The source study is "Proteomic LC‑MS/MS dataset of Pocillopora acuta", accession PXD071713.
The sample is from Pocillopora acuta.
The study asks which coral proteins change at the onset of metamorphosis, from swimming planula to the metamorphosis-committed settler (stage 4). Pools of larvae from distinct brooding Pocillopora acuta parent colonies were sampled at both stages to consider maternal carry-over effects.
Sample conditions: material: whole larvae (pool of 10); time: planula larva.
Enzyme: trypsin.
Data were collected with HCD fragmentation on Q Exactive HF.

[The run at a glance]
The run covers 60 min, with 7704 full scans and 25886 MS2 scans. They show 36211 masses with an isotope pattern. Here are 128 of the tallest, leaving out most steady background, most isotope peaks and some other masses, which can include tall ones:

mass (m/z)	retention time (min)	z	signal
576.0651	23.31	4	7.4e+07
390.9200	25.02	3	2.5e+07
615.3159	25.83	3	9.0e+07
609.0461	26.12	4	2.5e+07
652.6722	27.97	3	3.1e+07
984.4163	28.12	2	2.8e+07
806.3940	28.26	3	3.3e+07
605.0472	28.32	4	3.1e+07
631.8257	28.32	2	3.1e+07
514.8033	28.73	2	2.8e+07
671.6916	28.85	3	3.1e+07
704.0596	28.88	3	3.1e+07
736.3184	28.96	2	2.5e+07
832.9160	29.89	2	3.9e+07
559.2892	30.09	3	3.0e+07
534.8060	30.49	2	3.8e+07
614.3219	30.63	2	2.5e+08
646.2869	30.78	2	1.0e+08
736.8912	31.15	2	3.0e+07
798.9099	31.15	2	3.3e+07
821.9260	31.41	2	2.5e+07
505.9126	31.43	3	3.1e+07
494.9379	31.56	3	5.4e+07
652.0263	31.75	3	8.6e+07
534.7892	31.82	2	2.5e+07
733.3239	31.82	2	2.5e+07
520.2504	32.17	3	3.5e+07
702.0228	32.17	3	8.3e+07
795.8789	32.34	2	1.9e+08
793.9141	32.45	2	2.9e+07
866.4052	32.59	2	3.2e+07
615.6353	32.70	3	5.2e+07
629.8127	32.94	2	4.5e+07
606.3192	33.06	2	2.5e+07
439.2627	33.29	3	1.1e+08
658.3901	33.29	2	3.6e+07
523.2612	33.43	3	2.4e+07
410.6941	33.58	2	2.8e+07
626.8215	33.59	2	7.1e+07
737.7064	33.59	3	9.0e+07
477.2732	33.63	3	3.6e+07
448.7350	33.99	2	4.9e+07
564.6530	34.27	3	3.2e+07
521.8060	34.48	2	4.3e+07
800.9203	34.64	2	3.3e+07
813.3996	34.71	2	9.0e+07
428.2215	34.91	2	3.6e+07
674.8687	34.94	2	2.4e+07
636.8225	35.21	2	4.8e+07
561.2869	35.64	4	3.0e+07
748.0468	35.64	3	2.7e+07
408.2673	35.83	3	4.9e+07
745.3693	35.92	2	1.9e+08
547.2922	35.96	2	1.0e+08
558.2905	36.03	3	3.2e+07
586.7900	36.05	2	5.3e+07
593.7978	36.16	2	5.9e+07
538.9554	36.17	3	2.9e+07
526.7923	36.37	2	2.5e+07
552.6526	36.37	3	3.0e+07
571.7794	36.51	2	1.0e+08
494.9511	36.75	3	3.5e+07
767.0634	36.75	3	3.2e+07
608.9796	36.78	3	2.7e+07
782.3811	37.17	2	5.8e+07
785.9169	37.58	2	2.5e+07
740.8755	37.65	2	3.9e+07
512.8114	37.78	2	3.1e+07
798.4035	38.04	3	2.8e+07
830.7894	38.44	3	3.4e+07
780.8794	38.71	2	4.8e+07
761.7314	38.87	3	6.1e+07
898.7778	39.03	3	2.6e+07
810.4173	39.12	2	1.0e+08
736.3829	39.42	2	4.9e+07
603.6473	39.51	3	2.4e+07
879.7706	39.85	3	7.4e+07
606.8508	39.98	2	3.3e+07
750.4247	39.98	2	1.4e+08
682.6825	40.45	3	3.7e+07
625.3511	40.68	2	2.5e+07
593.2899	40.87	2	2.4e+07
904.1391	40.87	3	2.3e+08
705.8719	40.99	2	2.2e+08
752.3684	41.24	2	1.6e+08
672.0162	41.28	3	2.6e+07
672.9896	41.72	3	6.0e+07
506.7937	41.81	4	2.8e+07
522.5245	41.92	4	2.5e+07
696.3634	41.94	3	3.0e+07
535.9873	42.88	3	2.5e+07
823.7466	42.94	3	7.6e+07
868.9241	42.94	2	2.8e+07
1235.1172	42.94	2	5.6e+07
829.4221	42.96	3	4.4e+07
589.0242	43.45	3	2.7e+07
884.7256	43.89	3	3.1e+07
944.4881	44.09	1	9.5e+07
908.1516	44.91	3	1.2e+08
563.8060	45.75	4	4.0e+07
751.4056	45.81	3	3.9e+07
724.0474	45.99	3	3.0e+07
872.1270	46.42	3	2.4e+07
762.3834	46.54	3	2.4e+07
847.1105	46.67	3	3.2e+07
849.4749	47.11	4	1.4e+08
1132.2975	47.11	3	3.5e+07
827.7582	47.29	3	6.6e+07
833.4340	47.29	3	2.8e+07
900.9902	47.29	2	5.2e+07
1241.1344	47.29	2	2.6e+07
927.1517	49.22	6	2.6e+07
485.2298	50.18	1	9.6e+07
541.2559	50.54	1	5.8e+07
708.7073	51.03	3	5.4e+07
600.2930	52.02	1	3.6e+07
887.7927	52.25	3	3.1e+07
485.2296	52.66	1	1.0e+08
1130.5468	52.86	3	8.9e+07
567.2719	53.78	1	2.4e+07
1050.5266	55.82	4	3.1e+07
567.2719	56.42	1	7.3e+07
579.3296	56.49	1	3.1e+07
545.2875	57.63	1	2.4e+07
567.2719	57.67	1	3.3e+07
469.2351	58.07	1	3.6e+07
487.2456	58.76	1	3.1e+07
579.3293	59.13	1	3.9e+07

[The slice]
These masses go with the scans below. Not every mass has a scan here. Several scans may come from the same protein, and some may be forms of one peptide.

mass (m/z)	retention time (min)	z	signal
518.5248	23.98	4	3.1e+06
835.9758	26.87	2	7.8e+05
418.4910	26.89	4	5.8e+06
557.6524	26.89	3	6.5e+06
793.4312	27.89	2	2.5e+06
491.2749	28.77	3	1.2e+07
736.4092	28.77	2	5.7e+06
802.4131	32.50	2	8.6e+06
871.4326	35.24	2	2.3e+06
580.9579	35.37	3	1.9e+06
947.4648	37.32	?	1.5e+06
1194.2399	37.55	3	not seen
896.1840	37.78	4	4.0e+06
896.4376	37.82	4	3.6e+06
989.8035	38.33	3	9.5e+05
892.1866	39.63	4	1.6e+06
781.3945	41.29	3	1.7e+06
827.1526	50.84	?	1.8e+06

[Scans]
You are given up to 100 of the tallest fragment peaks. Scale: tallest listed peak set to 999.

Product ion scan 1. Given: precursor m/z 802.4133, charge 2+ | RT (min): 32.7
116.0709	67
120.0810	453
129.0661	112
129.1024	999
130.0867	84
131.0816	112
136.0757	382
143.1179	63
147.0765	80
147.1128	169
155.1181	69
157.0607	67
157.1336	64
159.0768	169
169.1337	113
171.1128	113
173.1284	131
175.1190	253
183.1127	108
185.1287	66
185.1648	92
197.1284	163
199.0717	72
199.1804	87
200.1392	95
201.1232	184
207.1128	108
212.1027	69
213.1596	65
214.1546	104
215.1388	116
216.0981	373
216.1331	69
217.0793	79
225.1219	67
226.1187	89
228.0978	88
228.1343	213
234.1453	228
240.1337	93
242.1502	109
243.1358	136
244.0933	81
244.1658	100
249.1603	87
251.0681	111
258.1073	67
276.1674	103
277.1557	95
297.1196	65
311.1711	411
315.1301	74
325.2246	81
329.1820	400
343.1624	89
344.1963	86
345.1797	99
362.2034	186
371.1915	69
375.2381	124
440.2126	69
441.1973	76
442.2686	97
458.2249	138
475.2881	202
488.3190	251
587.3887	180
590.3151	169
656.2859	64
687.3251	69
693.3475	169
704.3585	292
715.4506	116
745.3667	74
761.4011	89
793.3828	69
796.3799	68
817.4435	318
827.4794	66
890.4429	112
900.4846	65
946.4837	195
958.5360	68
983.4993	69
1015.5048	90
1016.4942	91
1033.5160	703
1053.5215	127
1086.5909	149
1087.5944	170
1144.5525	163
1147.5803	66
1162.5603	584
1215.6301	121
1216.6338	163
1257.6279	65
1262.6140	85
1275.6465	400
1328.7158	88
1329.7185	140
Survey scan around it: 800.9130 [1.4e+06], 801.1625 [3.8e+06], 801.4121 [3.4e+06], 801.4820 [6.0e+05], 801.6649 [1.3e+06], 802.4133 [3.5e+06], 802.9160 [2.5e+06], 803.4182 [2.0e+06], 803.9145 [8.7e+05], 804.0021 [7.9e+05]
Best hit: ISQLESELNDLQSK
Confidence: 99%
Protein: Uncharacterized protein (pdam_00001018, A0A3M6T619, Pocillopora damicornis)
Assignments: y1-H2O = 129.1024 | y1-NH3 = 130.0867 | y1 = 147.1128 | a2 = 173.1284 | b2-H2O = 183.1127 | b2 = 201.1232 | y2-H2O = 216.1331 | y2 = 234.1453 | b3-H2O = 311.1711 | b3 = 329.1820 | LND internal = 343.1624 | y3-H2O = 344.1963 | y3-NH3 = 345.1797 | y3 = 362.2034 | QLE internal = 371.1915 | b4 = 442.2686 | SQLE internal = 458.2249 | y4 = 475.2881 | y5 = 590.3151 | y6-NH3 = 687.3251 | y12-H2O^2 = 693.3475 | y6 = 704.3585 | y7 = 817.4435 | y8 = 946.4837 | y9-H2O = 1015.5048 | y9-NH3 = 1016.4942 | y9 = 1033.5160 | y10-H2O = 1144.5525 | y10 = 1162.5603 | y11-H2O = 1257.6279 | y11 = 1275.6465

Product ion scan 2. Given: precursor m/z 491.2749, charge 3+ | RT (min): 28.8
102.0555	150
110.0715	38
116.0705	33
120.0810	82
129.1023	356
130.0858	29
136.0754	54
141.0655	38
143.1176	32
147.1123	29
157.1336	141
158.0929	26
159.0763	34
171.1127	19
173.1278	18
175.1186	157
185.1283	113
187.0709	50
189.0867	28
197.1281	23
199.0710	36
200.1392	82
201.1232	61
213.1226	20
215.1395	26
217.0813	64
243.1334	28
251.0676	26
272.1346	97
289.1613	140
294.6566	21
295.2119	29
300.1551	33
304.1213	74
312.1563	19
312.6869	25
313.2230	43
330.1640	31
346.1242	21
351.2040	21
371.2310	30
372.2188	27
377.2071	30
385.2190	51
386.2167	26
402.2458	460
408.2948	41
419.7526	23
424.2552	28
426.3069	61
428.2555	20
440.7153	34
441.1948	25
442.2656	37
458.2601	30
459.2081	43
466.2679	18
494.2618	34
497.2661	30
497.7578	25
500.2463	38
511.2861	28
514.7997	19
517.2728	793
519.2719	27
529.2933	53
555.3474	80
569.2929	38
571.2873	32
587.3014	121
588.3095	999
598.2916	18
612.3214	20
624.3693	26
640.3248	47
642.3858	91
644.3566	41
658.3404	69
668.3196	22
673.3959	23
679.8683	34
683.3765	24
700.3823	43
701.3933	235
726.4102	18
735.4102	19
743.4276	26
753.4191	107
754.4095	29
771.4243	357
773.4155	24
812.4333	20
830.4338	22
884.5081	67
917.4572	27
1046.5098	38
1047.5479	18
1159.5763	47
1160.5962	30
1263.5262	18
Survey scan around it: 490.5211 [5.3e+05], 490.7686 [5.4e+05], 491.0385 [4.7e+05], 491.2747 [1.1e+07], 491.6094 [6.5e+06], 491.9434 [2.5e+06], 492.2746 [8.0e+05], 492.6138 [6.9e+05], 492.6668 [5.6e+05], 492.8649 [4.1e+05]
Best hit: LAKLESELADINR
Confidence: 99%
Protein: Uncharacterized protein (pdam_00001018, A0A3M6T619, Pocillopora damicornis)
Assignments: immonium E = 102.0555 | a2 = 157.1336 | y1-NH3 = 158.0929 | AD-CO internal = 159.0763 | y1 = 175.1186 | b2 = 185.1283 | AD internal = 187.0709 | ES-CO internal = 189.0867 | ES-H2O internal = 199.0710 | AK internal = 200.1392 | LE-CO internal = 215.1395 | ES internal = 217.0813 | LE internal = 243.1334 | y2-NH3 = 272.1346 | y2 = 289.1613 | y5^2 = 294.6566 | b3-H2O = 295.2119 | LAD internal = 300.1551 | LES-H2O internal = 312.1563 | b6-H2O^2 = 312.6869 | b3 = 313.2230 | LES internal = 330.1640 | ESE internal = 346.1242 | y6^2 = 351.2040 | KLE internal = 371.2310 | b7-H2O^2 = 377.2071 | y3-NH3 = 385.2190 | b7^2 = 386.2167 | y3 = 402.2458 | b4-H2O = 408.2948 | b4 = 426.3069 | AKLE internal = 442.2656 | KLES internal = 458.2601 | LESE internal = 459.2081 | y4-NH3 = 500.2463 | y4 = 517.2728 | b5 = 555.3474 | y5-NH3 = 571.2873 | y5 = 588.3095 | b6-H2O = 624.3693 | b6 = 642.3858 | y12^2 = 679.8683 | y6-H2O = 683.3765 | y6 = 701.3933 | a7 = 743.4276 | b7-H2O = 753.4191 | b7 = 771.4243 | y7 = 830.4338 | b8 = 884.5081 | y9 = 1046.5098

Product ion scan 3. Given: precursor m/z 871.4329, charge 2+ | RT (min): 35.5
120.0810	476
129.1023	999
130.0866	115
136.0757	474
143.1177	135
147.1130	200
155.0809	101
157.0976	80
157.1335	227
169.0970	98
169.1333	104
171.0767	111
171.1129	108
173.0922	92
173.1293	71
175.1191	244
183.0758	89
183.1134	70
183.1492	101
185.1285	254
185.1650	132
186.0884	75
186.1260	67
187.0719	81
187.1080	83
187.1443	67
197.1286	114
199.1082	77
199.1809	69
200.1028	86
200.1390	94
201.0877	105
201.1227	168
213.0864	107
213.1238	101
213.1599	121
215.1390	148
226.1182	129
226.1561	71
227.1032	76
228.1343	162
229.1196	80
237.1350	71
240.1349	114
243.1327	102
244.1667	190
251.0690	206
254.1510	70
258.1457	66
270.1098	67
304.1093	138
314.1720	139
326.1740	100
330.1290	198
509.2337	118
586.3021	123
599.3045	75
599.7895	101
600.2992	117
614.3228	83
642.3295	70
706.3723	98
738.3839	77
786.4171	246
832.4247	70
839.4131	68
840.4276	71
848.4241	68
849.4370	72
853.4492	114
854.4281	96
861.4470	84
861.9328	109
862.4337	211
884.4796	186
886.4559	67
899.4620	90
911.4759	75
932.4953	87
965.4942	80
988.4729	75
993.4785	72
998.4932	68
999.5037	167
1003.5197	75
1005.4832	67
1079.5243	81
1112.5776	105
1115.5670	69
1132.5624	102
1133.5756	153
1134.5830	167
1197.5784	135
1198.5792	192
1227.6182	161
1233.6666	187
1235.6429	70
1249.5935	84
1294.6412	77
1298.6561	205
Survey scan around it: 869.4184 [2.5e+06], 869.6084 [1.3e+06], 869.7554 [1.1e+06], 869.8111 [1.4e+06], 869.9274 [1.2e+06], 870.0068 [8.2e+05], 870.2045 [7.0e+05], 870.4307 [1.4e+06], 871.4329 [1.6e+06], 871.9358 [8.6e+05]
Best hit: EAEIADLDHNMTLLR picked at isotope +1
Confidence: 95%
Protein: Uncharacterized protein (pdam_00001018, A0A3M6T619, Pocillopora damicornis)
Assignments: a2 = 173.0922 | y1 = 175.1191 | b2-H2O = 183.0758 | b2 = 201.0877 | b3 = 330.1290 | y12^2 = 706.3723 | precursor-H2O^2 = 861.9328 | precursor-H2O^2 M+1 = 862.4337 | y7 = 884.4796 | y8 = 999.5037 | y10 = 1227.6182 | y11 = 1298.6561

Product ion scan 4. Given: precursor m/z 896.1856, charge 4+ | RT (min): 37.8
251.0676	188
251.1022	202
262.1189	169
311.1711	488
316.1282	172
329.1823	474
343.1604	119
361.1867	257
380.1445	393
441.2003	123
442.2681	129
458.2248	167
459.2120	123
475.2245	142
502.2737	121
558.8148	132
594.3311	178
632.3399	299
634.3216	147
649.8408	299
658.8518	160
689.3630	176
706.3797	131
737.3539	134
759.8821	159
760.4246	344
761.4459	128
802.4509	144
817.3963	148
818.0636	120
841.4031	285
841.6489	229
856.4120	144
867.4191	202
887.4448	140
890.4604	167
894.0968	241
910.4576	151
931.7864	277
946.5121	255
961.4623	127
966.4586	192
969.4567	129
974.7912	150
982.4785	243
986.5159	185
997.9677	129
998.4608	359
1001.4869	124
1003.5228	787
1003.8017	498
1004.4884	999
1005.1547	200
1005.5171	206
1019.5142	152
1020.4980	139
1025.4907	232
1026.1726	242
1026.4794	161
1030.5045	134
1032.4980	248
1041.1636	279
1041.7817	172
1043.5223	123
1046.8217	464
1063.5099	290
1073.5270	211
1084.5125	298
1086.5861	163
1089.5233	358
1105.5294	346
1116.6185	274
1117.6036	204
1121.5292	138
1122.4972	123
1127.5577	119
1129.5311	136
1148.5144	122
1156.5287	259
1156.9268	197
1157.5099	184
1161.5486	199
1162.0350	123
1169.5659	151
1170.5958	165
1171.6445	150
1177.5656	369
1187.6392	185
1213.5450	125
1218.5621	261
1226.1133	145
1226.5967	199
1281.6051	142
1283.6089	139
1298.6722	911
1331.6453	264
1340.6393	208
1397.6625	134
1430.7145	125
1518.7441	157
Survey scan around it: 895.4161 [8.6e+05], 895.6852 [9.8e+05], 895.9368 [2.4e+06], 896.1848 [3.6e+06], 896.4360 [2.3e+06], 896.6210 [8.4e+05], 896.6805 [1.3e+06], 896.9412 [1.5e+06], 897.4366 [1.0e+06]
Best hit: ISQLESELNDLQSKDM(+15.99)VDSDEALGWKNEITR picked at isotope +2
Confidence: 98%
Protein: Uncharacterized protein (pdam_00001018, A0A3M6T619, Pocillopora damicornis)
Assignments: b3-H2O = 311.1711 | b3 = 329.1823 | LND internal = 343.1604 | b4 = 442.2681 | SQLE internal = 458.2248 | LESE internal = 459.2120 | y8^2 = 502.2737 | y9^2 = 558.8148 | y10^2 = 594.3311 | y5 = 632.3399 | y11-H2O^2 = 649.8408 | y11^2 = 658.8518 | y19^3 = 737.3539 | y13^2 = 759.8821 | y6 = 760.4246 | y14^2 = 817.3963 | y30^4 = 867.4191 | y23^3 = 894.0968 | y24^3 = 931.7864 | y7 = 946.5121 | y25^3 = 974.7912 | y8-NH3 = 986.5159 | y17^2 = 997.9677 | y17^2 M+1 = 998.4608 | y8 = 1003.5228 | y26^3 = 1003.8017 | y27^3 = 1046.8217 | y19-CH4SO^2 = 1073.5270 | y28^3 = 1084.5125 | y19^2 = 1105.5294 | y9 = 1116.6185 | b10 = 1129.5311 | y20^2 = 1169.5659 | y10 = 1187.6392 | y21^2 = 1226.1133 | y22^2 = 1283.6089 | y11-H2O = 1298.6722 | y23-H2O^2 = 1331.6453 | y23^2 = 1340.6393 | y13 = 1518.7441

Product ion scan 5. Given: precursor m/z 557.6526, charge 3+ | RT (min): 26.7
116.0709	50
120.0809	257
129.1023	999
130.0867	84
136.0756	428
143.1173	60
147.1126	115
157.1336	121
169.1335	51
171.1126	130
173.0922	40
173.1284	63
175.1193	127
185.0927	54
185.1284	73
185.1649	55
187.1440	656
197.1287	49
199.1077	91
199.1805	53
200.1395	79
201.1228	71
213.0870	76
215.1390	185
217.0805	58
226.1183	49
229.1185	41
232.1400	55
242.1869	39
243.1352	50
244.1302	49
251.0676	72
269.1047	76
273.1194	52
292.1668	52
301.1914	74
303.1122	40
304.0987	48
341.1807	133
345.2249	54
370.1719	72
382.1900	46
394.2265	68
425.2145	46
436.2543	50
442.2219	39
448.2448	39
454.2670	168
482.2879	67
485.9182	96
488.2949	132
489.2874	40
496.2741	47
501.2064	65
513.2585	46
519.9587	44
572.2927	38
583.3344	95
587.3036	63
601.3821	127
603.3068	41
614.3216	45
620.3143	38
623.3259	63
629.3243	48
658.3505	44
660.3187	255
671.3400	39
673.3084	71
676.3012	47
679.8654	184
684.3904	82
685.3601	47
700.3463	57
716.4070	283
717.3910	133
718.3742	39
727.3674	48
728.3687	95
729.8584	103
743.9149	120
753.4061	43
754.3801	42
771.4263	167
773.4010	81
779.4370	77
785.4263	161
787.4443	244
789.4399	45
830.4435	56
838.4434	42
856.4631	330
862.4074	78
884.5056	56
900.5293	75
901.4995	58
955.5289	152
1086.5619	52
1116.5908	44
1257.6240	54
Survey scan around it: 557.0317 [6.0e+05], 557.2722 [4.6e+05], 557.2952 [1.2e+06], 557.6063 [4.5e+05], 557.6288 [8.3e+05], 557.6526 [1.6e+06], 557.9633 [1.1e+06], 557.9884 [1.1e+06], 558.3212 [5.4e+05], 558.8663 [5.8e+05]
Relative to scan 2, this peptide measures about 199.13 Da heavier. The peaks in common include that scan's b2, b7 and b8. Shifted by that mass, divided by the ion's charge: that scan's y2 to 488.2949 (y4 here), y3 to 601.3821 (y5 here), y4 to 716.4070 (y6 here), y5 to 787.4443 (y7 here), y5^2 to 394.2265 (y7^2 here).
Best hit: LAKLESELADINRAK
Confidence: 99%
Protein: Uncharacterized protein (pdam_00001018, A0A3M6T619, Pocillopora damicornis)
Assignments: y1-H2O = 129.1023 | y1-NH3 = 130.0867 | y1 = 147.1126 | a2 = 157.1336 | b2 = 185.1284 | y2-H2O = 200.1395 | y2-NH3 = 201.1228 | y5^2 = 301.1914 | y7^2 = 394.2265 | y4 = 488.2949 | y14^3 = 519.9587 | b11-H2O^2 = 583.3344 | y5 = 601.3821 | y11-H2O^2 = 614.3216 | y11^2 = 623.3259 | y12^2 = 679.8654 | y6 = 716.4070 | y13^2 = 743.9149 | b7-H2O = 753.4061 | b7 = 771.4263 | y14^2 = 779.4370 | y7 = 787.4443 | b8 = 884.5056 | y8 = 900.5293 | y10 = 1116.5908
Probable second peptide in the scan: TIPTGNMVATTTHIGR, 3+, precursor 557.30. Ions: y1 = 175.1193 | b2 = 215.1390 | y2 = 232.1400 | y3 = 345.2249 | y7 = 785.4263 | y8 = 856.4631 | y9 = 955.5289

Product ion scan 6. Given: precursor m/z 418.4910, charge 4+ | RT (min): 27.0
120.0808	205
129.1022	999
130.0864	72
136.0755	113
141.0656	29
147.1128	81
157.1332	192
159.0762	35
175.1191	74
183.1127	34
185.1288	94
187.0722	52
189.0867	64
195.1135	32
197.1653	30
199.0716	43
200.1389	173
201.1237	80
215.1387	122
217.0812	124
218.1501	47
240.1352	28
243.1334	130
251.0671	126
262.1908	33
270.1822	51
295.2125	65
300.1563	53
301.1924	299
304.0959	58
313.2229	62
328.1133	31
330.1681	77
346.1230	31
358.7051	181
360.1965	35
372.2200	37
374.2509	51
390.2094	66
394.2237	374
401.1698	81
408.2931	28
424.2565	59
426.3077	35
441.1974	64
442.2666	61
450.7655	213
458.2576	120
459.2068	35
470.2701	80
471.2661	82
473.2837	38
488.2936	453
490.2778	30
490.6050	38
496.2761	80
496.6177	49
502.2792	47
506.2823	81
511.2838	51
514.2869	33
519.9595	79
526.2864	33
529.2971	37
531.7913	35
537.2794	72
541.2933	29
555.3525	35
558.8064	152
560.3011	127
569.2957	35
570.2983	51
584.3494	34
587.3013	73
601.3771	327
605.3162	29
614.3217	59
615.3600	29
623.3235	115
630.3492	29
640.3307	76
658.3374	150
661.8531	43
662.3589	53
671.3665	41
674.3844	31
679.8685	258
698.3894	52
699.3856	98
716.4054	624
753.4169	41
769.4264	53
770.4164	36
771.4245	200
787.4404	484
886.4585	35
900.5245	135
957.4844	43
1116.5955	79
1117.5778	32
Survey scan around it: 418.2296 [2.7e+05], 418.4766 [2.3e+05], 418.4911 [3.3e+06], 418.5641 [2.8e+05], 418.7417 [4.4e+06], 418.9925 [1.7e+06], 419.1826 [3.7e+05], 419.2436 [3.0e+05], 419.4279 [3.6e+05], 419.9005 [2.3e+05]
Same neutral mass as scan 5, in a different charge state and at about the same time. Shared peaks include scan 5's y6, y7, y7^2, y8, y10, y11^2, y12^2 and y14^3.
Best hit: LAKLESELADINRAK
Confidence: 99%
Protein: Uncharacterized protein (pdam_00001018, A0A3M6T619, Pocillopora damicornis)
Assignments: y1-H2O = 129.1022 | y1-NH3 = 130.0864 | y1 = 147.1128 | a2 = 157.1332 | AD-CO internal = 159.0762 | b2 = 185.1288 | AD internal = 187.0722 | ES-CO internal = 189.0867 | ES-H2O internal = 199.0716 | y2-H2O = 200.1389 | y2-NH3 = 201.1237 | LE-CO internal = 215.1387 | ES internal = 217.0812 | y2 = 218.1501 | LE internal = 243.1334 | b3-H2O = 295.2125 | LAD internal = 300.1563 | y5^2 = 301.1924 | b3 = 313.2229 | ESE-H2O internal = 328.1133 | LES internal = 330.1681 | ESE internal = 346.1230 | y6^2 = 358.7051 | y3 = 374.2509 | y7^2 = 394.2237 | b4-H2O = 408.2931 | b4 = 426.3077 | AKLE internal = 442.2666 | y8^2 = 450.7655 | KLES internal = 458.2576 | LESE internal = 459.2068 | y4-NH3 = 471.2661 | y4 = 488.2936 | y13^3 = 496.2761 | y9-H2O^2 = 506.2823 | y14^3 = 519.9595 | b5 = 555.3525 | y10^2 = 558.8064 | y5-NH3 = 584.3494 | y5 = 601.3771 | y11-H2O^2 = 614.3217 | y11^2 = 623.3235 | y12^2 = 679.8685 | y6-H2O = 698.3894 | y6 = 716.4054 | b7-H2O = 753.4169 | y7-H2O = 769.4264 | y7-NH3 = 770.4164 | b7 = 771.4245 | y7 = 787.4404 | y8 = 900.5245 | y10 = 1116.5955

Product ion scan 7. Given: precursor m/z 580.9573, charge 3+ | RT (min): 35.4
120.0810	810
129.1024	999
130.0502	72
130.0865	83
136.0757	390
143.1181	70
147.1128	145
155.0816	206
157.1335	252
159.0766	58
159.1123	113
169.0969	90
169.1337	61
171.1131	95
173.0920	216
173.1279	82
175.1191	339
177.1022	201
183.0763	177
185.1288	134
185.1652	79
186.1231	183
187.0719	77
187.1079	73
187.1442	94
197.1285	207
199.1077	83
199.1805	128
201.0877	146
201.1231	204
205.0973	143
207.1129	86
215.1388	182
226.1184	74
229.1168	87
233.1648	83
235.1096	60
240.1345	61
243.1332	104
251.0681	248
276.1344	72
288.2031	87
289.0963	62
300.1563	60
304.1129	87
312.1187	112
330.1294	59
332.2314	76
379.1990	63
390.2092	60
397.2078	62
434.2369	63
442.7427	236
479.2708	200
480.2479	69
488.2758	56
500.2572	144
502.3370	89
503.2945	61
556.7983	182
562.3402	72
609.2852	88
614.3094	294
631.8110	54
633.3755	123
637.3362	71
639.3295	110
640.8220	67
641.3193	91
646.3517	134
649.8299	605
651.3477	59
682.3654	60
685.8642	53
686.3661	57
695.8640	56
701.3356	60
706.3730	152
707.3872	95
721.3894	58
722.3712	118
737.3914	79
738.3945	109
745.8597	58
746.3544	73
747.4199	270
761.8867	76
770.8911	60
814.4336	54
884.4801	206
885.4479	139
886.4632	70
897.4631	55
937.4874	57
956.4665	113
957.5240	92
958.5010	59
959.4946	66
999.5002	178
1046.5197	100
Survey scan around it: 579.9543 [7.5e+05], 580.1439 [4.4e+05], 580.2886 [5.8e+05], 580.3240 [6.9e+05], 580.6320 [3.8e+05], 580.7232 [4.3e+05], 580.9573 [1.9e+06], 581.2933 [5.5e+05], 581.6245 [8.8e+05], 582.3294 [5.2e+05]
Best hit: EAEIADLDHNMTLLR
Confidence: 99%
Protein: Uncharacterized protein (pdam_00001018, A0A3M6T619, Pocillopora damicornis)
Assignments: a2 = 173.0920 | y1 = 175.1191 | b2-H2O = 183.0763 | b2 = 201.0877 | y2 = 288.2031 | IAD internal = 300.1563 | b3-H2O = 312.1187 | b3 = 330.1294 | y7^2 = 442.7427 | y8^2 = 500.2572 | y4 = 502.3370 | y9^2 = 556.7983 | y10^2 = 614.3094 | y5 = 633.3755 | y11-H2O^2 = 640.8220 | y11-NH3^2 = 641.3193 | y11^2 = 649.8299 | y12^2 = 706.3730 | y6 = 747.4199 | y13-H2O^2 = 761.8867 | y13^2 = 770.8911 | y7 = 884.4801 | y8 = 999.5002

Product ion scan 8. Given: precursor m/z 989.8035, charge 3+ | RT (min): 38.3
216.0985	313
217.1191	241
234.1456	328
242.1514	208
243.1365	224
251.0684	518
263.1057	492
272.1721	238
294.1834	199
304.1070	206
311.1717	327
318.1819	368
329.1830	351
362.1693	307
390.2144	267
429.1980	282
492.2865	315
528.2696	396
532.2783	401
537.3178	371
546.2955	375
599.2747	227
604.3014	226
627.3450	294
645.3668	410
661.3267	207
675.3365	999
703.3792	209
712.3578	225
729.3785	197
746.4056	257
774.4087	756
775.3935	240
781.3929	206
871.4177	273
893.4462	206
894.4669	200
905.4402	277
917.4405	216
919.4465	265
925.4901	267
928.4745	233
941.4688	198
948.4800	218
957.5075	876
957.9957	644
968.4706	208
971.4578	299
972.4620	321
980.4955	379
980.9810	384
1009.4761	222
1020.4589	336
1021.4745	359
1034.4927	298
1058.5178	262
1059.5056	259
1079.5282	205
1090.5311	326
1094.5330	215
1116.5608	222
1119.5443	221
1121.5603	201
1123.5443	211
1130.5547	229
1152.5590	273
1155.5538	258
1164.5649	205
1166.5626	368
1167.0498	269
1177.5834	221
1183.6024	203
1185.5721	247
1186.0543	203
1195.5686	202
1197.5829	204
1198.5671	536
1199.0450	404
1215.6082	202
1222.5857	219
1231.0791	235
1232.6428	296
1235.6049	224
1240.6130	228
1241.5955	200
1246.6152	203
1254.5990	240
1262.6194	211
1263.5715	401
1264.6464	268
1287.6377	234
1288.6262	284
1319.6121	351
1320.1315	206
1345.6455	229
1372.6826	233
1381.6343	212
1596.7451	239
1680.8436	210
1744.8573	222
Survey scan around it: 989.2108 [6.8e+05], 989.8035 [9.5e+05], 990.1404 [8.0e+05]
Best hit: ISQLESELNDLQSKDM(+15.99)VDSDEALGWK picked at isotope +1
Confidence: 70%
Could also be: ISQLESELN(+0.98)DLQSKDM(+15.99)VDSDEALGWK, probability 15%
Protein: Uncharacterized protein (pdam_00001018, A0A3M6T619, Pocillopora damicornis)
Assignments (first sequence): b3-H2O = 311.1717 | b3 = 329.1830 | y3 = 390.2144 | y6 = 703.3792 | y8 = 905.4402 | y16^2 = 919.4465 | y9 = 1020.4589 | y19-CH4SO^2 = 1058.5178 | y19^2 = 1090.5311 | y10 = 1119.5443 | y21-CH4SO^2 = 1166.5626 | y21^2 = 1198.5671 | y23^2 = 1319.6121 | y14 = 1596.7451

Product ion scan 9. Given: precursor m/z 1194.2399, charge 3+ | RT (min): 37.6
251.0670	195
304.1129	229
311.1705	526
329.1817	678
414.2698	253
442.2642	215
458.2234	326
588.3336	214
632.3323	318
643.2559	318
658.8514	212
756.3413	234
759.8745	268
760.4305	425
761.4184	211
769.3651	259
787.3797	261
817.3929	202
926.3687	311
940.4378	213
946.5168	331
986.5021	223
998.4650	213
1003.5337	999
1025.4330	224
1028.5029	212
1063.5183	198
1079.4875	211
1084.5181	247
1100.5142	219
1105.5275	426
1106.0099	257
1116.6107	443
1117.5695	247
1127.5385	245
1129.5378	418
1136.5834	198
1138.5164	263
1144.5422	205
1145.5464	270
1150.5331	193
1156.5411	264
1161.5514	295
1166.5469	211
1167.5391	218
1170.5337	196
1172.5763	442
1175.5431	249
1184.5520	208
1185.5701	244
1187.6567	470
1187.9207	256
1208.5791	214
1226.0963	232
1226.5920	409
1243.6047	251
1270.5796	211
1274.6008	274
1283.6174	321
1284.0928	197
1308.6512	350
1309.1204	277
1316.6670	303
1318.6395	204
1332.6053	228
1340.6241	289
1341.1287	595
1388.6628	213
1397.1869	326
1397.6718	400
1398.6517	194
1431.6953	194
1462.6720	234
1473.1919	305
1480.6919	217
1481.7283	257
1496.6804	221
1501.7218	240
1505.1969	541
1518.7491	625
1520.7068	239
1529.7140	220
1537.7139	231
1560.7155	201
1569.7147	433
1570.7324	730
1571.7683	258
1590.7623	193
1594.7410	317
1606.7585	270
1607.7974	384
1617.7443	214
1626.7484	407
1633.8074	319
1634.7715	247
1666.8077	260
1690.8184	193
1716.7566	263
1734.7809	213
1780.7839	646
Best hit: ISQLESELNDLQSKDM(+15.99)VDSDEALGWKNEITR picked at isotope +1
Confidence: 90%
Protein: Uncharacterized protein (pdam_00001018, A0A3M6T619, Pocillopora damicornis)
Assignments: b3-H2O = 311.1705 | b3 = 329.1817 | a4 = 414.2698 | b4 = 442.2642 | SQLE internal = 458.2234 | y5 = 632.3323 | y11^2 = 658.8514 | y13^2 = 759.8745 | y6 = 760.4305 | b7-H2O = 769.3651 | b7 = 787.3797 | y14^2 = 817.3929 | y16^2 = 940.4378 | y7 = 946.5168 | y8-NH3 = 986.5021 | y8 = 1003.5337 | y28^3 = 1084.5181 | y19^2 = 1105.5275 | y9 = 1116.6107 | b10 = 1129.5378 | precursor-CH4SO^3 = 1172.5763 | y10 = 1187.6567 | precursor-H2O^3 = 1187.9207 | y21^2 = 1226.0963 | y21^2 M+1 = 1226.5920 | y22-H2O^2 = 1274.6008 | y22^2 = 1283.6174 | b24-NH3^2 = 1309.1204 | y23^2 = 1340.6241 | y23^2 M+1 = 1341.1287 | y24-NH3^2 = 1388.6628 | y24^2 = 1397.1869 | y12 = 1431.6953 | y26-NH3^2 = 1496.6804 | y13-NH3 = 1501.7218 | y26^2 = 1505.1969 | y13 = 1518.7491 | y27-H2O^2 = 1560.7155 | y27^2 = 1569.7147 | y28-NH3^2 = 1617.7443 | y14 = 1633.8074

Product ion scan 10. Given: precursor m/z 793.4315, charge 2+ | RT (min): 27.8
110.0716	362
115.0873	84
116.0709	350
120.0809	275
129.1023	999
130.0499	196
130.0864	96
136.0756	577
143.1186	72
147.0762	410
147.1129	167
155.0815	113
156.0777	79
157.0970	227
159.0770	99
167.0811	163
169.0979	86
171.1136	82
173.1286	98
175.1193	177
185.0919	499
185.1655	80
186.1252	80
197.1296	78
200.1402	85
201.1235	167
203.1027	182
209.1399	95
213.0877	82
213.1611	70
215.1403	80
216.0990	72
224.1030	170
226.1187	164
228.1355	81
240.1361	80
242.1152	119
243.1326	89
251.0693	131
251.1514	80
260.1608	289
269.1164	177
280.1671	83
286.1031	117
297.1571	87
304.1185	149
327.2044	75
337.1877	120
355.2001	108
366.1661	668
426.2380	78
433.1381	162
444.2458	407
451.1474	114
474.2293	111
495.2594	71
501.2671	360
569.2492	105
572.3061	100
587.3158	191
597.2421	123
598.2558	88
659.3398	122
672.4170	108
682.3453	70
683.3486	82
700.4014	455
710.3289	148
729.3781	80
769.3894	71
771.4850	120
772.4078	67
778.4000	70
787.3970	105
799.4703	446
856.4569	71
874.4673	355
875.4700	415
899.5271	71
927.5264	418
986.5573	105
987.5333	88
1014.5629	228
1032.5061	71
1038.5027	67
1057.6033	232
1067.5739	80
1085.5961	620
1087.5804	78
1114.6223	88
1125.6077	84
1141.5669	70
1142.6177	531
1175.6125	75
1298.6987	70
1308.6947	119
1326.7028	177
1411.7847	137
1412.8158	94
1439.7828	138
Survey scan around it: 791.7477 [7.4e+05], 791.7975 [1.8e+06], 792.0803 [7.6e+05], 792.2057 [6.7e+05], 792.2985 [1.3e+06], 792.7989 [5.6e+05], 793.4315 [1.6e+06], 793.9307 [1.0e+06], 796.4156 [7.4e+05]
Best hit: SRTEIIVQSAGPSLQ
Confidence: 99%
Protein: Uncharacterized protein (pdam_00001018, A0A3M6T619, Pocillopora damicornis)
Assignments: y1-NH3 = 130.0499 | y1 = 147.0762 | SAG internal = 216.0990 | GPS-H2O internal = 224.1030 | AGP internal = 226.1187 | GPS internal = 242.1152 | y2-NH3 = 243.1326 | y2 = 260.1608 | GPSL internal = 355.2001 | y4-H2O = 426.2380 | y4 = 444.2458 | b4 = 474.2293 | y5 = 501.2671 | y6 = 572.3061 | b5 = 587.3158 | y7 = 659.3398 | b6 = 700.4014 | y8-H2O = 769.3894 | y8 = 787.3970 | b7 = 799.4703 | a8 = 899.5271 | b8 = 927.5264 | a9 = 986.5573 | b9 = 1014.5629 | a10 = 1057.6033 | b10-H2O = 1067.5739 | b10 = 1085.5961 | a11 = 1114.6223 | b11 = 1142.6177 | b13-H2O = 1308.6947 | b13 = 1326.7028 | a14 = 1411.7847 | b14 = 1439.7828

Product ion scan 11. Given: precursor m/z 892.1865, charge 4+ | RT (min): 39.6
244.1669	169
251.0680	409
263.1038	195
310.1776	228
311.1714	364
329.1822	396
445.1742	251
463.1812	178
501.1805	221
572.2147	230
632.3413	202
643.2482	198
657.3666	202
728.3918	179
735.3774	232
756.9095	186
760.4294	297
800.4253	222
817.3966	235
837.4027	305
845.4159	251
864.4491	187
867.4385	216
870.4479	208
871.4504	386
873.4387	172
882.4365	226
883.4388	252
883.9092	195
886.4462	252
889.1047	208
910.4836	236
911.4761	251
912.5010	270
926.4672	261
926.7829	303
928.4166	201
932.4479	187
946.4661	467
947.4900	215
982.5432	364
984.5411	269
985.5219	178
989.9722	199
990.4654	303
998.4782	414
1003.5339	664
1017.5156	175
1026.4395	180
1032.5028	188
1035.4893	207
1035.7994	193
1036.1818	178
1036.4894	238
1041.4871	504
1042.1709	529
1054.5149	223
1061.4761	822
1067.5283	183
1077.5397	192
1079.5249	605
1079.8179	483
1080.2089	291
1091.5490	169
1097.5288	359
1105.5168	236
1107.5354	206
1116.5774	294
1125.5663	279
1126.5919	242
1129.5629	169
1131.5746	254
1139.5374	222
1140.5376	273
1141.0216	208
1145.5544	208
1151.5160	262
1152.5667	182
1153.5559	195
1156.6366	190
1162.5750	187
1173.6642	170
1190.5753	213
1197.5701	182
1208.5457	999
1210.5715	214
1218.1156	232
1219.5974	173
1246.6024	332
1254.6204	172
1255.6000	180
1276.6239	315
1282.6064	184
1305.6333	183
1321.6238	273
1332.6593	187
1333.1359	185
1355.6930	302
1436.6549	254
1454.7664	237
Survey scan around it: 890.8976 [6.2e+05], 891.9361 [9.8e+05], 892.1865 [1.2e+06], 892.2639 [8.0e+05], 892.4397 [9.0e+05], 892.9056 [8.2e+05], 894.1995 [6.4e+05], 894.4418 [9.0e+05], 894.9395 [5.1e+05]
Best hit: ISQLESELNDLQSKDMVDSDEALGWKNEITR picked at isotope +2
Confidence: 80%
Could also be: ISQLESELN(+0.98)DLQSKDMVDSDEALGWKNEITR picked at isotope +1, probability 10%
Protein: Uncharacterized protein (pdam_00001018, A0A3M6T619, Pocillopora damicornis)
Assignments (first sequence): b3-H2O = 311.1714 | b3 = 329.1822 | y5 = 632.3413 | y6 = 760.4294 | y14^2 = 817.3966 | b8-NH3 = 883.4388 | y24^3 = 926.4672 | y16^2 = 932.4479 | y8-H2O = 985.5219 | y17^2 = 989.9722 | y17^2 M+1 = 990.4654 | y26^3 = 998.4782 | y8 = 1003.5339 | y27^3 = 1041.4871 | y19^2 = 1097.5288 | y20-H2O^2 = 1152.5667 | y21^2 = 1218.1156

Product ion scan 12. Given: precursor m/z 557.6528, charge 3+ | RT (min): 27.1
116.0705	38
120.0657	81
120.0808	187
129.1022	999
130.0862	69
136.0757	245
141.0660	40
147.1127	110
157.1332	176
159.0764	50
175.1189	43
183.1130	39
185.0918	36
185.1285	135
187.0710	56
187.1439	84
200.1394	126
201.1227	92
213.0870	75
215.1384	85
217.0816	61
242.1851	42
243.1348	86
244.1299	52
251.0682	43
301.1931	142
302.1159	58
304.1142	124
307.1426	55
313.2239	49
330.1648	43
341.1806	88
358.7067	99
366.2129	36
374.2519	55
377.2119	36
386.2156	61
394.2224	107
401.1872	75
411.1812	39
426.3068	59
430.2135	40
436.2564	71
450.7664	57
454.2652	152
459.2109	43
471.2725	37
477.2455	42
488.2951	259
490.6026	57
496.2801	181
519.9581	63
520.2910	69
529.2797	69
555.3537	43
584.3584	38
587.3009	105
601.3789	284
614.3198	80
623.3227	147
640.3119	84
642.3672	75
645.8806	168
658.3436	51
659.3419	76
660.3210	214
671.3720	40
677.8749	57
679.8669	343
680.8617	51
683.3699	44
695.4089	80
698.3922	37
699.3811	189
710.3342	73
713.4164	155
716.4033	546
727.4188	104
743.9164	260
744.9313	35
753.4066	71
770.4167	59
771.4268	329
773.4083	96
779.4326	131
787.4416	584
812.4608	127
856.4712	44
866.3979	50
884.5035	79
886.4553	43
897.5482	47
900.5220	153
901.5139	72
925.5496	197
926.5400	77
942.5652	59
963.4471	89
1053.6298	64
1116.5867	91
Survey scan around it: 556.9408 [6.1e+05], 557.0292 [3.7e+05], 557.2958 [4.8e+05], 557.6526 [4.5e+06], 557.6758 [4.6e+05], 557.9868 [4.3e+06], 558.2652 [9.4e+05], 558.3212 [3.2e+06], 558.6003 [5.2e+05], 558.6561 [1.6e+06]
Same precursor as scan 5 and at about the same time. The peaks in common include that scan's y7^2, y8, y10, y11^2, y12^2, y13^2, y14^2 and y14^3.
Best hit: LAKLESELADINRAK
Confidence: 99%
Protein: Uncharacterized protein (pdam_00001018, A0A3M6T619, Pocillopora damicornis)
Assignments: y1-H2O = 129.1022 | y1-NH3 = 130.0862 | y1 = 147.1127 | a2 = 157.1332 | AD-CO internal = 159.0764 | b2 = 185.1285 | AD internal = 187.0710 | y2-H2O = 200.1394 | y2-NH3 = 201.1227 | LE-CO internal = 215.1384 | ES internal = 217.0816 | KL internal = 242.1851 | LE internal = 243.1348 | y5^2 = 301.1931 | b3 = 313.2239 | LES internal = 330.1648 | y6^2 = 358.7067 | y3 = 374.2519 | b7-H2O^2 = 377.2119 | b7^2 = 386.2156 | y7^2 = 394.2224 | b4 = 426.3068 | y8^2 = 450.7664 | LESE internal = 459.2109 | y4-NH3 = 471.2725 | y4 = 488.2951 | y13^3 = 496.2801 | y14^3 = 519.9581 | y14^3 M+1 = 520.2910 | b5 = 555.3537 | y5-NH3 = 584.3584 | y5 = 601.3789 | y11-H2O^2 = 614.3198 | y11^2 = 623.3227 | y12^2 = 679.8669 | y6-H2O = 698.3922 | y6-NH3 = 699.3811 | y6 = 716.4033 | y13^2 = 743.9164 | b7-H2O = 753.4066 | y7-NH3 = 770.4167 | b7 = 771.4268 | y14^2 = 779.4326 | y7 = 787.4416 | b8 = 884.5035 | y8 = 900.5220 | y10 = 1116.5867

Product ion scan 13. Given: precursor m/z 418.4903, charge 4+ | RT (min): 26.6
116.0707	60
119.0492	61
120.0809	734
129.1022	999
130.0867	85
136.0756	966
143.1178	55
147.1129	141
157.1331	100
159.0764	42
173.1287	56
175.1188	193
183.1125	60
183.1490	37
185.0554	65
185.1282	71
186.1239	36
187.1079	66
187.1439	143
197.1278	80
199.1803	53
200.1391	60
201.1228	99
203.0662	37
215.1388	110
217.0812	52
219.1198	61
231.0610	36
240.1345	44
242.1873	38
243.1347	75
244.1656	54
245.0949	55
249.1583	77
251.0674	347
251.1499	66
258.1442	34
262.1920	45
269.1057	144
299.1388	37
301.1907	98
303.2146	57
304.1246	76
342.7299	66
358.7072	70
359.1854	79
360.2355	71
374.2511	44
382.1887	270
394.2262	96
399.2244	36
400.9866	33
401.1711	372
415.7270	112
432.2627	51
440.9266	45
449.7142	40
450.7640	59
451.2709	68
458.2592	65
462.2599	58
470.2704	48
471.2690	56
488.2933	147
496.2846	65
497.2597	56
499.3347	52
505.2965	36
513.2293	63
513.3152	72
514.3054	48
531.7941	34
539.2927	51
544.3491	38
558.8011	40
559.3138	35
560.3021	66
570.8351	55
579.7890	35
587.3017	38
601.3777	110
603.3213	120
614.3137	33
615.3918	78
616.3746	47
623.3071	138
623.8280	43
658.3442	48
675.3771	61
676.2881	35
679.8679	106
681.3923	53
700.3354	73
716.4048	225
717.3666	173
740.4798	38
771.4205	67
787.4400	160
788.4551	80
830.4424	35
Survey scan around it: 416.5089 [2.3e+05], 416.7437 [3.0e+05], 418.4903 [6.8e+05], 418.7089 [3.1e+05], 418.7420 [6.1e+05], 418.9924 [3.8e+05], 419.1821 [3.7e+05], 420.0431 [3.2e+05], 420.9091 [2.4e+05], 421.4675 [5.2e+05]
Same precursor as scan 6 and at about the same time. The peaks in common include scan 6's y6, y6^2, y7, y7^2, y8^2, y10^2, y12^2 and y13^3.
Best hit: LAKLESELADINRAK
Confidence: 99%
Protein: Uncharacterized protein (pdam_00001018, A0A3M6T619, Pocillopora damicornis)
Assignments: y1-H2O = 129.1022 | y1-NH3 = 130.0867 | y1 = 147.1129 | a2 = 157.1331 | b2 = 185.1282 | y2-H2O = 200.1391 | y2-NH3 = 201.1228 | y5^2 = 301.1907 | y6^2 = 358.7072 | y3 = 374.2511 | y7^2 = 394.2262 | y8^2 = 450.7640 | y4-NH3 = 471.2690 | y4 = 488.2933 | y13^3 = 496.2846 | y10^2 = 558.8011 | y5 = 601.3777 | y11-H2O^2 = 614.3137 | y12^2 = 679.8679 | y6 = 716.4048 | b7 = 771.4205 | y7 = 787.4400

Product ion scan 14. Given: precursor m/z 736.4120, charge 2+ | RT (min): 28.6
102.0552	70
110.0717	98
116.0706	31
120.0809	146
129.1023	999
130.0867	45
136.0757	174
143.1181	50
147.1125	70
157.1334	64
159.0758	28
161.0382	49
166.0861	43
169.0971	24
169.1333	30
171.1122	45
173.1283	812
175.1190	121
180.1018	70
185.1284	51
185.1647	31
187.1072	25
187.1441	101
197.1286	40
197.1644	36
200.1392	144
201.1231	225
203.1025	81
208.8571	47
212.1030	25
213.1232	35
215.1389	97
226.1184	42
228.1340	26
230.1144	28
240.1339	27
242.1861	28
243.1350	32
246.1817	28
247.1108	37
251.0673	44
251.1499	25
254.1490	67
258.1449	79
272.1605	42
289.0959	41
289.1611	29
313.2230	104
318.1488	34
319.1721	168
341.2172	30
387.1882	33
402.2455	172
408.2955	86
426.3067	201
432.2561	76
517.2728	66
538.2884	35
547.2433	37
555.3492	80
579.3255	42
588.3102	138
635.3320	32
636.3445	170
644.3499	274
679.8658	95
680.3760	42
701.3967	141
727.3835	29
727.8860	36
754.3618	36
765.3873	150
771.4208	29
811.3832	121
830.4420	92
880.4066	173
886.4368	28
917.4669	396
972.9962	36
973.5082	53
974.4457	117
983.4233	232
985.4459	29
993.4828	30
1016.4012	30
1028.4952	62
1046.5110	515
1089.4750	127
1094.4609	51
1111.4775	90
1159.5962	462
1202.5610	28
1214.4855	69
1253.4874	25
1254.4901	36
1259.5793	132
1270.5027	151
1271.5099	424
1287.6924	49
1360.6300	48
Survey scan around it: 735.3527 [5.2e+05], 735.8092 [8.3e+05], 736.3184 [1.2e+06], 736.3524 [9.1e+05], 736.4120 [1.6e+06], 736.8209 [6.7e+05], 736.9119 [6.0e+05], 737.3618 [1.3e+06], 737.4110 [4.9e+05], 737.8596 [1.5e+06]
Same neutral mass as scan 2, in a different charge state and at about the same time. The peaks in common include scan 2's y2, y3, y4, y5, y6, y7, y9 and y12^2.
Best hit: LAKLESELADINR
Confidence: 99%
Protein: Uncharacterized protein (pdam_00001018, A0A3M6T619, Pocillopora damicornis)
Assignments: immonium E = 102.0552 | a2 = 157.1334 | y1 = 175.1190 | b2 = 185.1284 | y2 = 289.1611 | b3 = 313.2230 | y3 = 402.2455 | b4-H2O = 408.2955 | b4 = 426.3067 | y4 = 517.2728 | b5 = 555.3492 | y5 = 588.3102 | y11^2 = 644.3499 | y12^2 = 679.8658 | y6 = 701.3967 | b7 = 771.4208 | y7 = 830.4420 | y8 = 917.4669 | y9-H2O = 1028.4952 | y9 = 1046.5110 | y10 = 1159.5962 | y11 = 1287.6924
Probable second peptide in the scan: ITGLDYGSEYEVK, 2+, precursor 737.36. Ions: y1 = 147.1125 | b2 = 215.1389 | y2 = 246.1817 | b3 = 272.1605 | y4 = 538.2884 | y6 = 754.3618 | y7 = 811.3832 | y8 = 974.4457 | y9 = 1089.4750 | y10 = 1202.5610 | y11 = 1259.5793 | y12 = 1360.6300

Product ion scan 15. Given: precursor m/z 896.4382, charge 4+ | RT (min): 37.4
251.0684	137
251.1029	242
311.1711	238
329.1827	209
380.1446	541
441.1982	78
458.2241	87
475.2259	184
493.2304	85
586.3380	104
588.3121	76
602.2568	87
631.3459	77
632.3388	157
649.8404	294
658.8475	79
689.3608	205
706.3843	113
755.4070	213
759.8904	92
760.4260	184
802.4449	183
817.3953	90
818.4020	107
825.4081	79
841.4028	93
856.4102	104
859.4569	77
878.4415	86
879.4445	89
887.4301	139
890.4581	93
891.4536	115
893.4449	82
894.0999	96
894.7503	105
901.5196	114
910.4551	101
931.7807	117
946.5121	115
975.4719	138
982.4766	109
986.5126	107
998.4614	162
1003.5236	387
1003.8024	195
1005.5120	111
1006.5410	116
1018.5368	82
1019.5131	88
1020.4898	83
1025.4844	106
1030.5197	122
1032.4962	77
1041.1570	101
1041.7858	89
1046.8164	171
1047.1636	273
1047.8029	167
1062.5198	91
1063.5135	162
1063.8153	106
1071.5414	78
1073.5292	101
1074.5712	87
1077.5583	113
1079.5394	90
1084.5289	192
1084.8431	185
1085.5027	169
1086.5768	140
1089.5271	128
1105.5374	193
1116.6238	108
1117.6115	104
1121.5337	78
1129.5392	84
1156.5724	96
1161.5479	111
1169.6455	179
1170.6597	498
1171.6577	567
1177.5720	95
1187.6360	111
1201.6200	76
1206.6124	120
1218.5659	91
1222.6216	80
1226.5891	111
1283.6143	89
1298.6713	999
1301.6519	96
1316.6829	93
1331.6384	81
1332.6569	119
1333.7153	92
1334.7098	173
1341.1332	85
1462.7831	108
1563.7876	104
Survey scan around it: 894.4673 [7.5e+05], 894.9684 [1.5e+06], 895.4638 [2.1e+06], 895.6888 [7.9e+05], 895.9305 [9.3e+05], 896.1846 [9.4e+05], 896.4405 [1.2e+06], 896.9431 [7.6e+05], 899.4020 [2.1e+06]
Best hit: ISQLESELNDLQSKDM(+15.99)VDSDEALGWKNEITR picked at isotope +3
Confidence: 95%
Protein: Uncharacterized protein (pdam_00001018, A0A3M6T619, Pocillopora damicornis)
Assignments: b3-H2O = 311.1711 | b3 = 329.1827 | SQLE internal = 458.2241 | y5 = 632.3388 | y11-H2O^2 = 649.8404 | y11^2 = 658.8475 | y13^2 = 759.8904 | y6 = 760.4260 | y14^2 = 817.3953 | y23^3 = 894.0999 | y24^3 = 931.7807 | y7 = 946.5121 | y8-NH3 = 986.5126 | y8 = 1003.5236 | y26^3 = 1003.8024 | y27^3 = 1046.8164 | y19-CH4SO^2 = 1073.5292 | y28^3 = 1084.5289 | y19^2 = 1105.5374 | y9 = 1116.6238 | b10 = 1129.5392 | y10-H2O = 1169.6455 | y10 = 1187.6360 | y22^2 = 1283.6143 | y11-H2O = 1298.6713 | y11 = 1316.6829 | y23-H2O^2 = 1331.6384

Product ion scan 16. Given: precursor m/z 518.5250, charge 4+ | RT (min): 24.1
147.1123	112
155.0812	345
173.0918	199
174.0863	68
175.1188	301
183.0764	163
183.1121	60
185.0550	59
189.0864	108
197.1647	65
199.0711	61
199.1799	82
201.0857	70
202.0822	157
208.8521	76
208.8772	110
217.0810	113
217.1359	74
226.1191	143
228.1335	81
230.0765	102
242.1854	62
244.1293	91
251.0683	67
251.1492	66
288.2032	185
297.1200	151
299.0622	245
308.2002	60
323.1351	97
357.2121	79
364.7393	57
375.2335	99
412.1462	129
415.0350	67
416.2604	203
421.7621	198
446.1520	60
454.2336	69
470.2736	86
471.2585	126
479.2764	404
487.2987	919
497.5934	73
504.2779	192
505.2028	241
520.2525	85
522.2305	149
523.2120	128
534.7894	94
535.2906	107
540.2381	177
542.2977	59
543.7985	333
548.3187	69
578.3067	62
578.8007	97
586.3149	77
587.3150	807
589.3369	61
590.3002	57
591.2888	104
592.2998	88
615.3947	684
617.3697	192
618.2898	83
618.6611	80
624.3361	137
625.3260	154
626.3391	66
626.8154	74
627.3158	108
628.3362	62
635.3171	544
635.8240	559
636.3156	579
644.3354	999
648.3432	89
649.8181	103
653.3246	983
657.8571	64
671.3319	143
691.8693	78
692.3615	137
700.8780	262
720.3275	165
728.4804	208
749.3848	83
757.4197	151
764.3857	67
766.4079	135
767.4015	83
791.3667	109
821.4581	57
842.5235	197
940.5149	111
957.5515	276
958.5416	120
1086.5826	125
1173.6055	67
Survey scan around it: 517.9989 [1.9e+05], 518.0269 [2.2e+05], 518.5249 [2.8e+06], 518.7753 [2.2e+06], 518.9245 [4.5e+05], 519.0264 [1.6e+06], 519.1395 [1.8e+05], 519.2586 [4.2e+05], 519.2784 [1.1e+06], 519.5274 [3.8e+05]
Best hit: EANDKLINSEDNLKAQIR
Confidence: 99%
Protein: Uncharacterized protein (pdam_00001018, A0A3M6T619, Pocillopora damicornis)
Assignments: a2 = 173.0918 | NS-CO internal = 174.0863 | y1 = 175.1188 | b2-H2O = 183.0764 | SE-CO internal = 189.0864 | SE-H2O internal = 199.0711 | b2 = 201.0857 | NS internal = 202.0822 | SE internal = 217.0810 | IN internal = 228.1335 | ND internal = 230.0765 | KL internal = 242.1854 | DK internal = 244.1293 | y2 = 288.2032 | b3-H2O = 297.1200 | y5^2 = 308.2002 | DKL internal = 357.2121 | y6^2 = 364.7393 | b4-H2O = 412.1462 | y3 = 416.2604 | y7^2 = 421.7621 | NSED internal = 446.1520 | y4-NH3 = 470.2736 | NDKL internal = 471.2585 | y8^2 = 479.2764 | y4 = 487.2987 | y9-H2O^2 = 534.7894 | y9-NH3^2 = 535.2906 | b5-H2O = 540.2381 | y9^2 = 543.7985 | y10-H2O^2 = 578.3067 | y10-NH3^2 = 578.8007 | y15^3 = 586.3149 | y10^2 = 587.3150 | y5 = 615.3947 | y16^3 = 624.3361 | y11-NH3^2 = 635.8240 | y11^2 = 644.3354 | b6-H2O = 653.3246 | b6 = 671.3319 | y12-H2O^2 = 691.8693 | y12-NH3^2 = 692.3615 | y12^2 = 700.8780 | b13-NH3^2 = 720.3275 | y6 = 728.4804 | y13^2 = 757.4197 | b7-H2O = 766.4079 | b7-NH3 = 767.4015 | y14^2 = 821.4581 | y7 = 842.5235 | y8-NH3 = 940.5149 | y8 = 957.5515 | y9 = 1086.5826 | y10 = 1173.6055
Probable second peptide in the scan: RYAEAEAM(+15.99)IESLR, 3+, precursor 518.92. Ions: y3 = 375.2335 | y4 = 504.2779 | b4 = 520.2525 | b5 = 591.2888 | b7 = 791.3667

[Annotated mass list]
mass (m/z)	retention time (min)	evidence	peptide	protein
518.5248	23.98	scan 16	EANDKLINSEDNLKAQIR	Uncharacterized protein (A0A3M6T619)
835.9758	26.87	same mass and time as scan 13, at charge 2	LAKLESELADINRAK	Uncharacterized protein (A0A3M6T619)
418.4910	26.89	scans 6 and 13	LAKLESELADINRAK	Uncharacterized protein (A0A3M6T619)
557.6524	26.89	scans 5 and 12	LAKLESELADINRAK	Uncharacterized protein (A0A3M6T619)
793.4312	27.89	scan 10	SRTEIIVQSAGPSLQ	Uncharacterized protein (A0A3M6T619)
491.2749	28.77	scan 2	LAKLESELADINR	Uncharacterized protein (A0A3M6T619)
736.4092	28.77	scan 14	LAKLESELADINR	Uncharacterized protein (A0A3M6T619)
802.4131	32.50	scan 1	ISQLESELNDLQSK	Uncharacterized protein (A0A3M6T619)
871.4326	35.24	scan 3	EAEIADLDHNMTLLR picked at isotope +1	Uncharacterized protein (A0A3M6T619)
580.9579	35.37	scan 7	EAEIADLDHNMTLLR	Uncharacterized protein (A0A3M6T619)
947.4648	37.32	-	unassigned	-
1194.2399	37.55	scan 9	ISQLESELNDLQSKDM(+15.99)VDSDEALGWKNEITR picked at isotope +1	Uncharacterized protein (A0A3M6T619)
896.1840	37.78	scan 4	ISQLESELNDLQSKDM(+15.99)VDSDEALGWKNEITR picked at isotope +2	Uncharacterized protein (A0A3M6T619)
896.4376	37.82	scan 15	ISQLESELNDLQSKDM(+15.99)VDSDEALGWKNEITR picked at isotope +3	Uncharacterized protein (A0A3M6T619)
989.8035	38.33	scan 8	ISQLESELNDLQSKDM(+15.99)VDSDEALGWK picked at isotope +1 (uncertain)	Uncharacterized protein (A0A3M6T619)
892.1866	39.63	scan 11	ISQLESELNDLQSKDMVDSDEALGWKNEITR picked at isotope +2 (uncertain)	Uncharacterized protein (A0A3M6T619)
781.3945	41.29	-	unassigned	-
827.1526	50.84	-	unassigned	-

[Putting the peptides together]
- Scans 1, 2, 3, 4, 5, 6, 7, 8, 9, 10, 11, 12, 13, 14, 15 and 16: 8 peptides of Uncharacterized protein (pdam_00001018, A0A3M6T619, Pocillopora damicornis). These scans cover residues 1880-1897, 1900-1914, 2002-2016, 2062-2076 and 2090-2120 of its 2782 residues.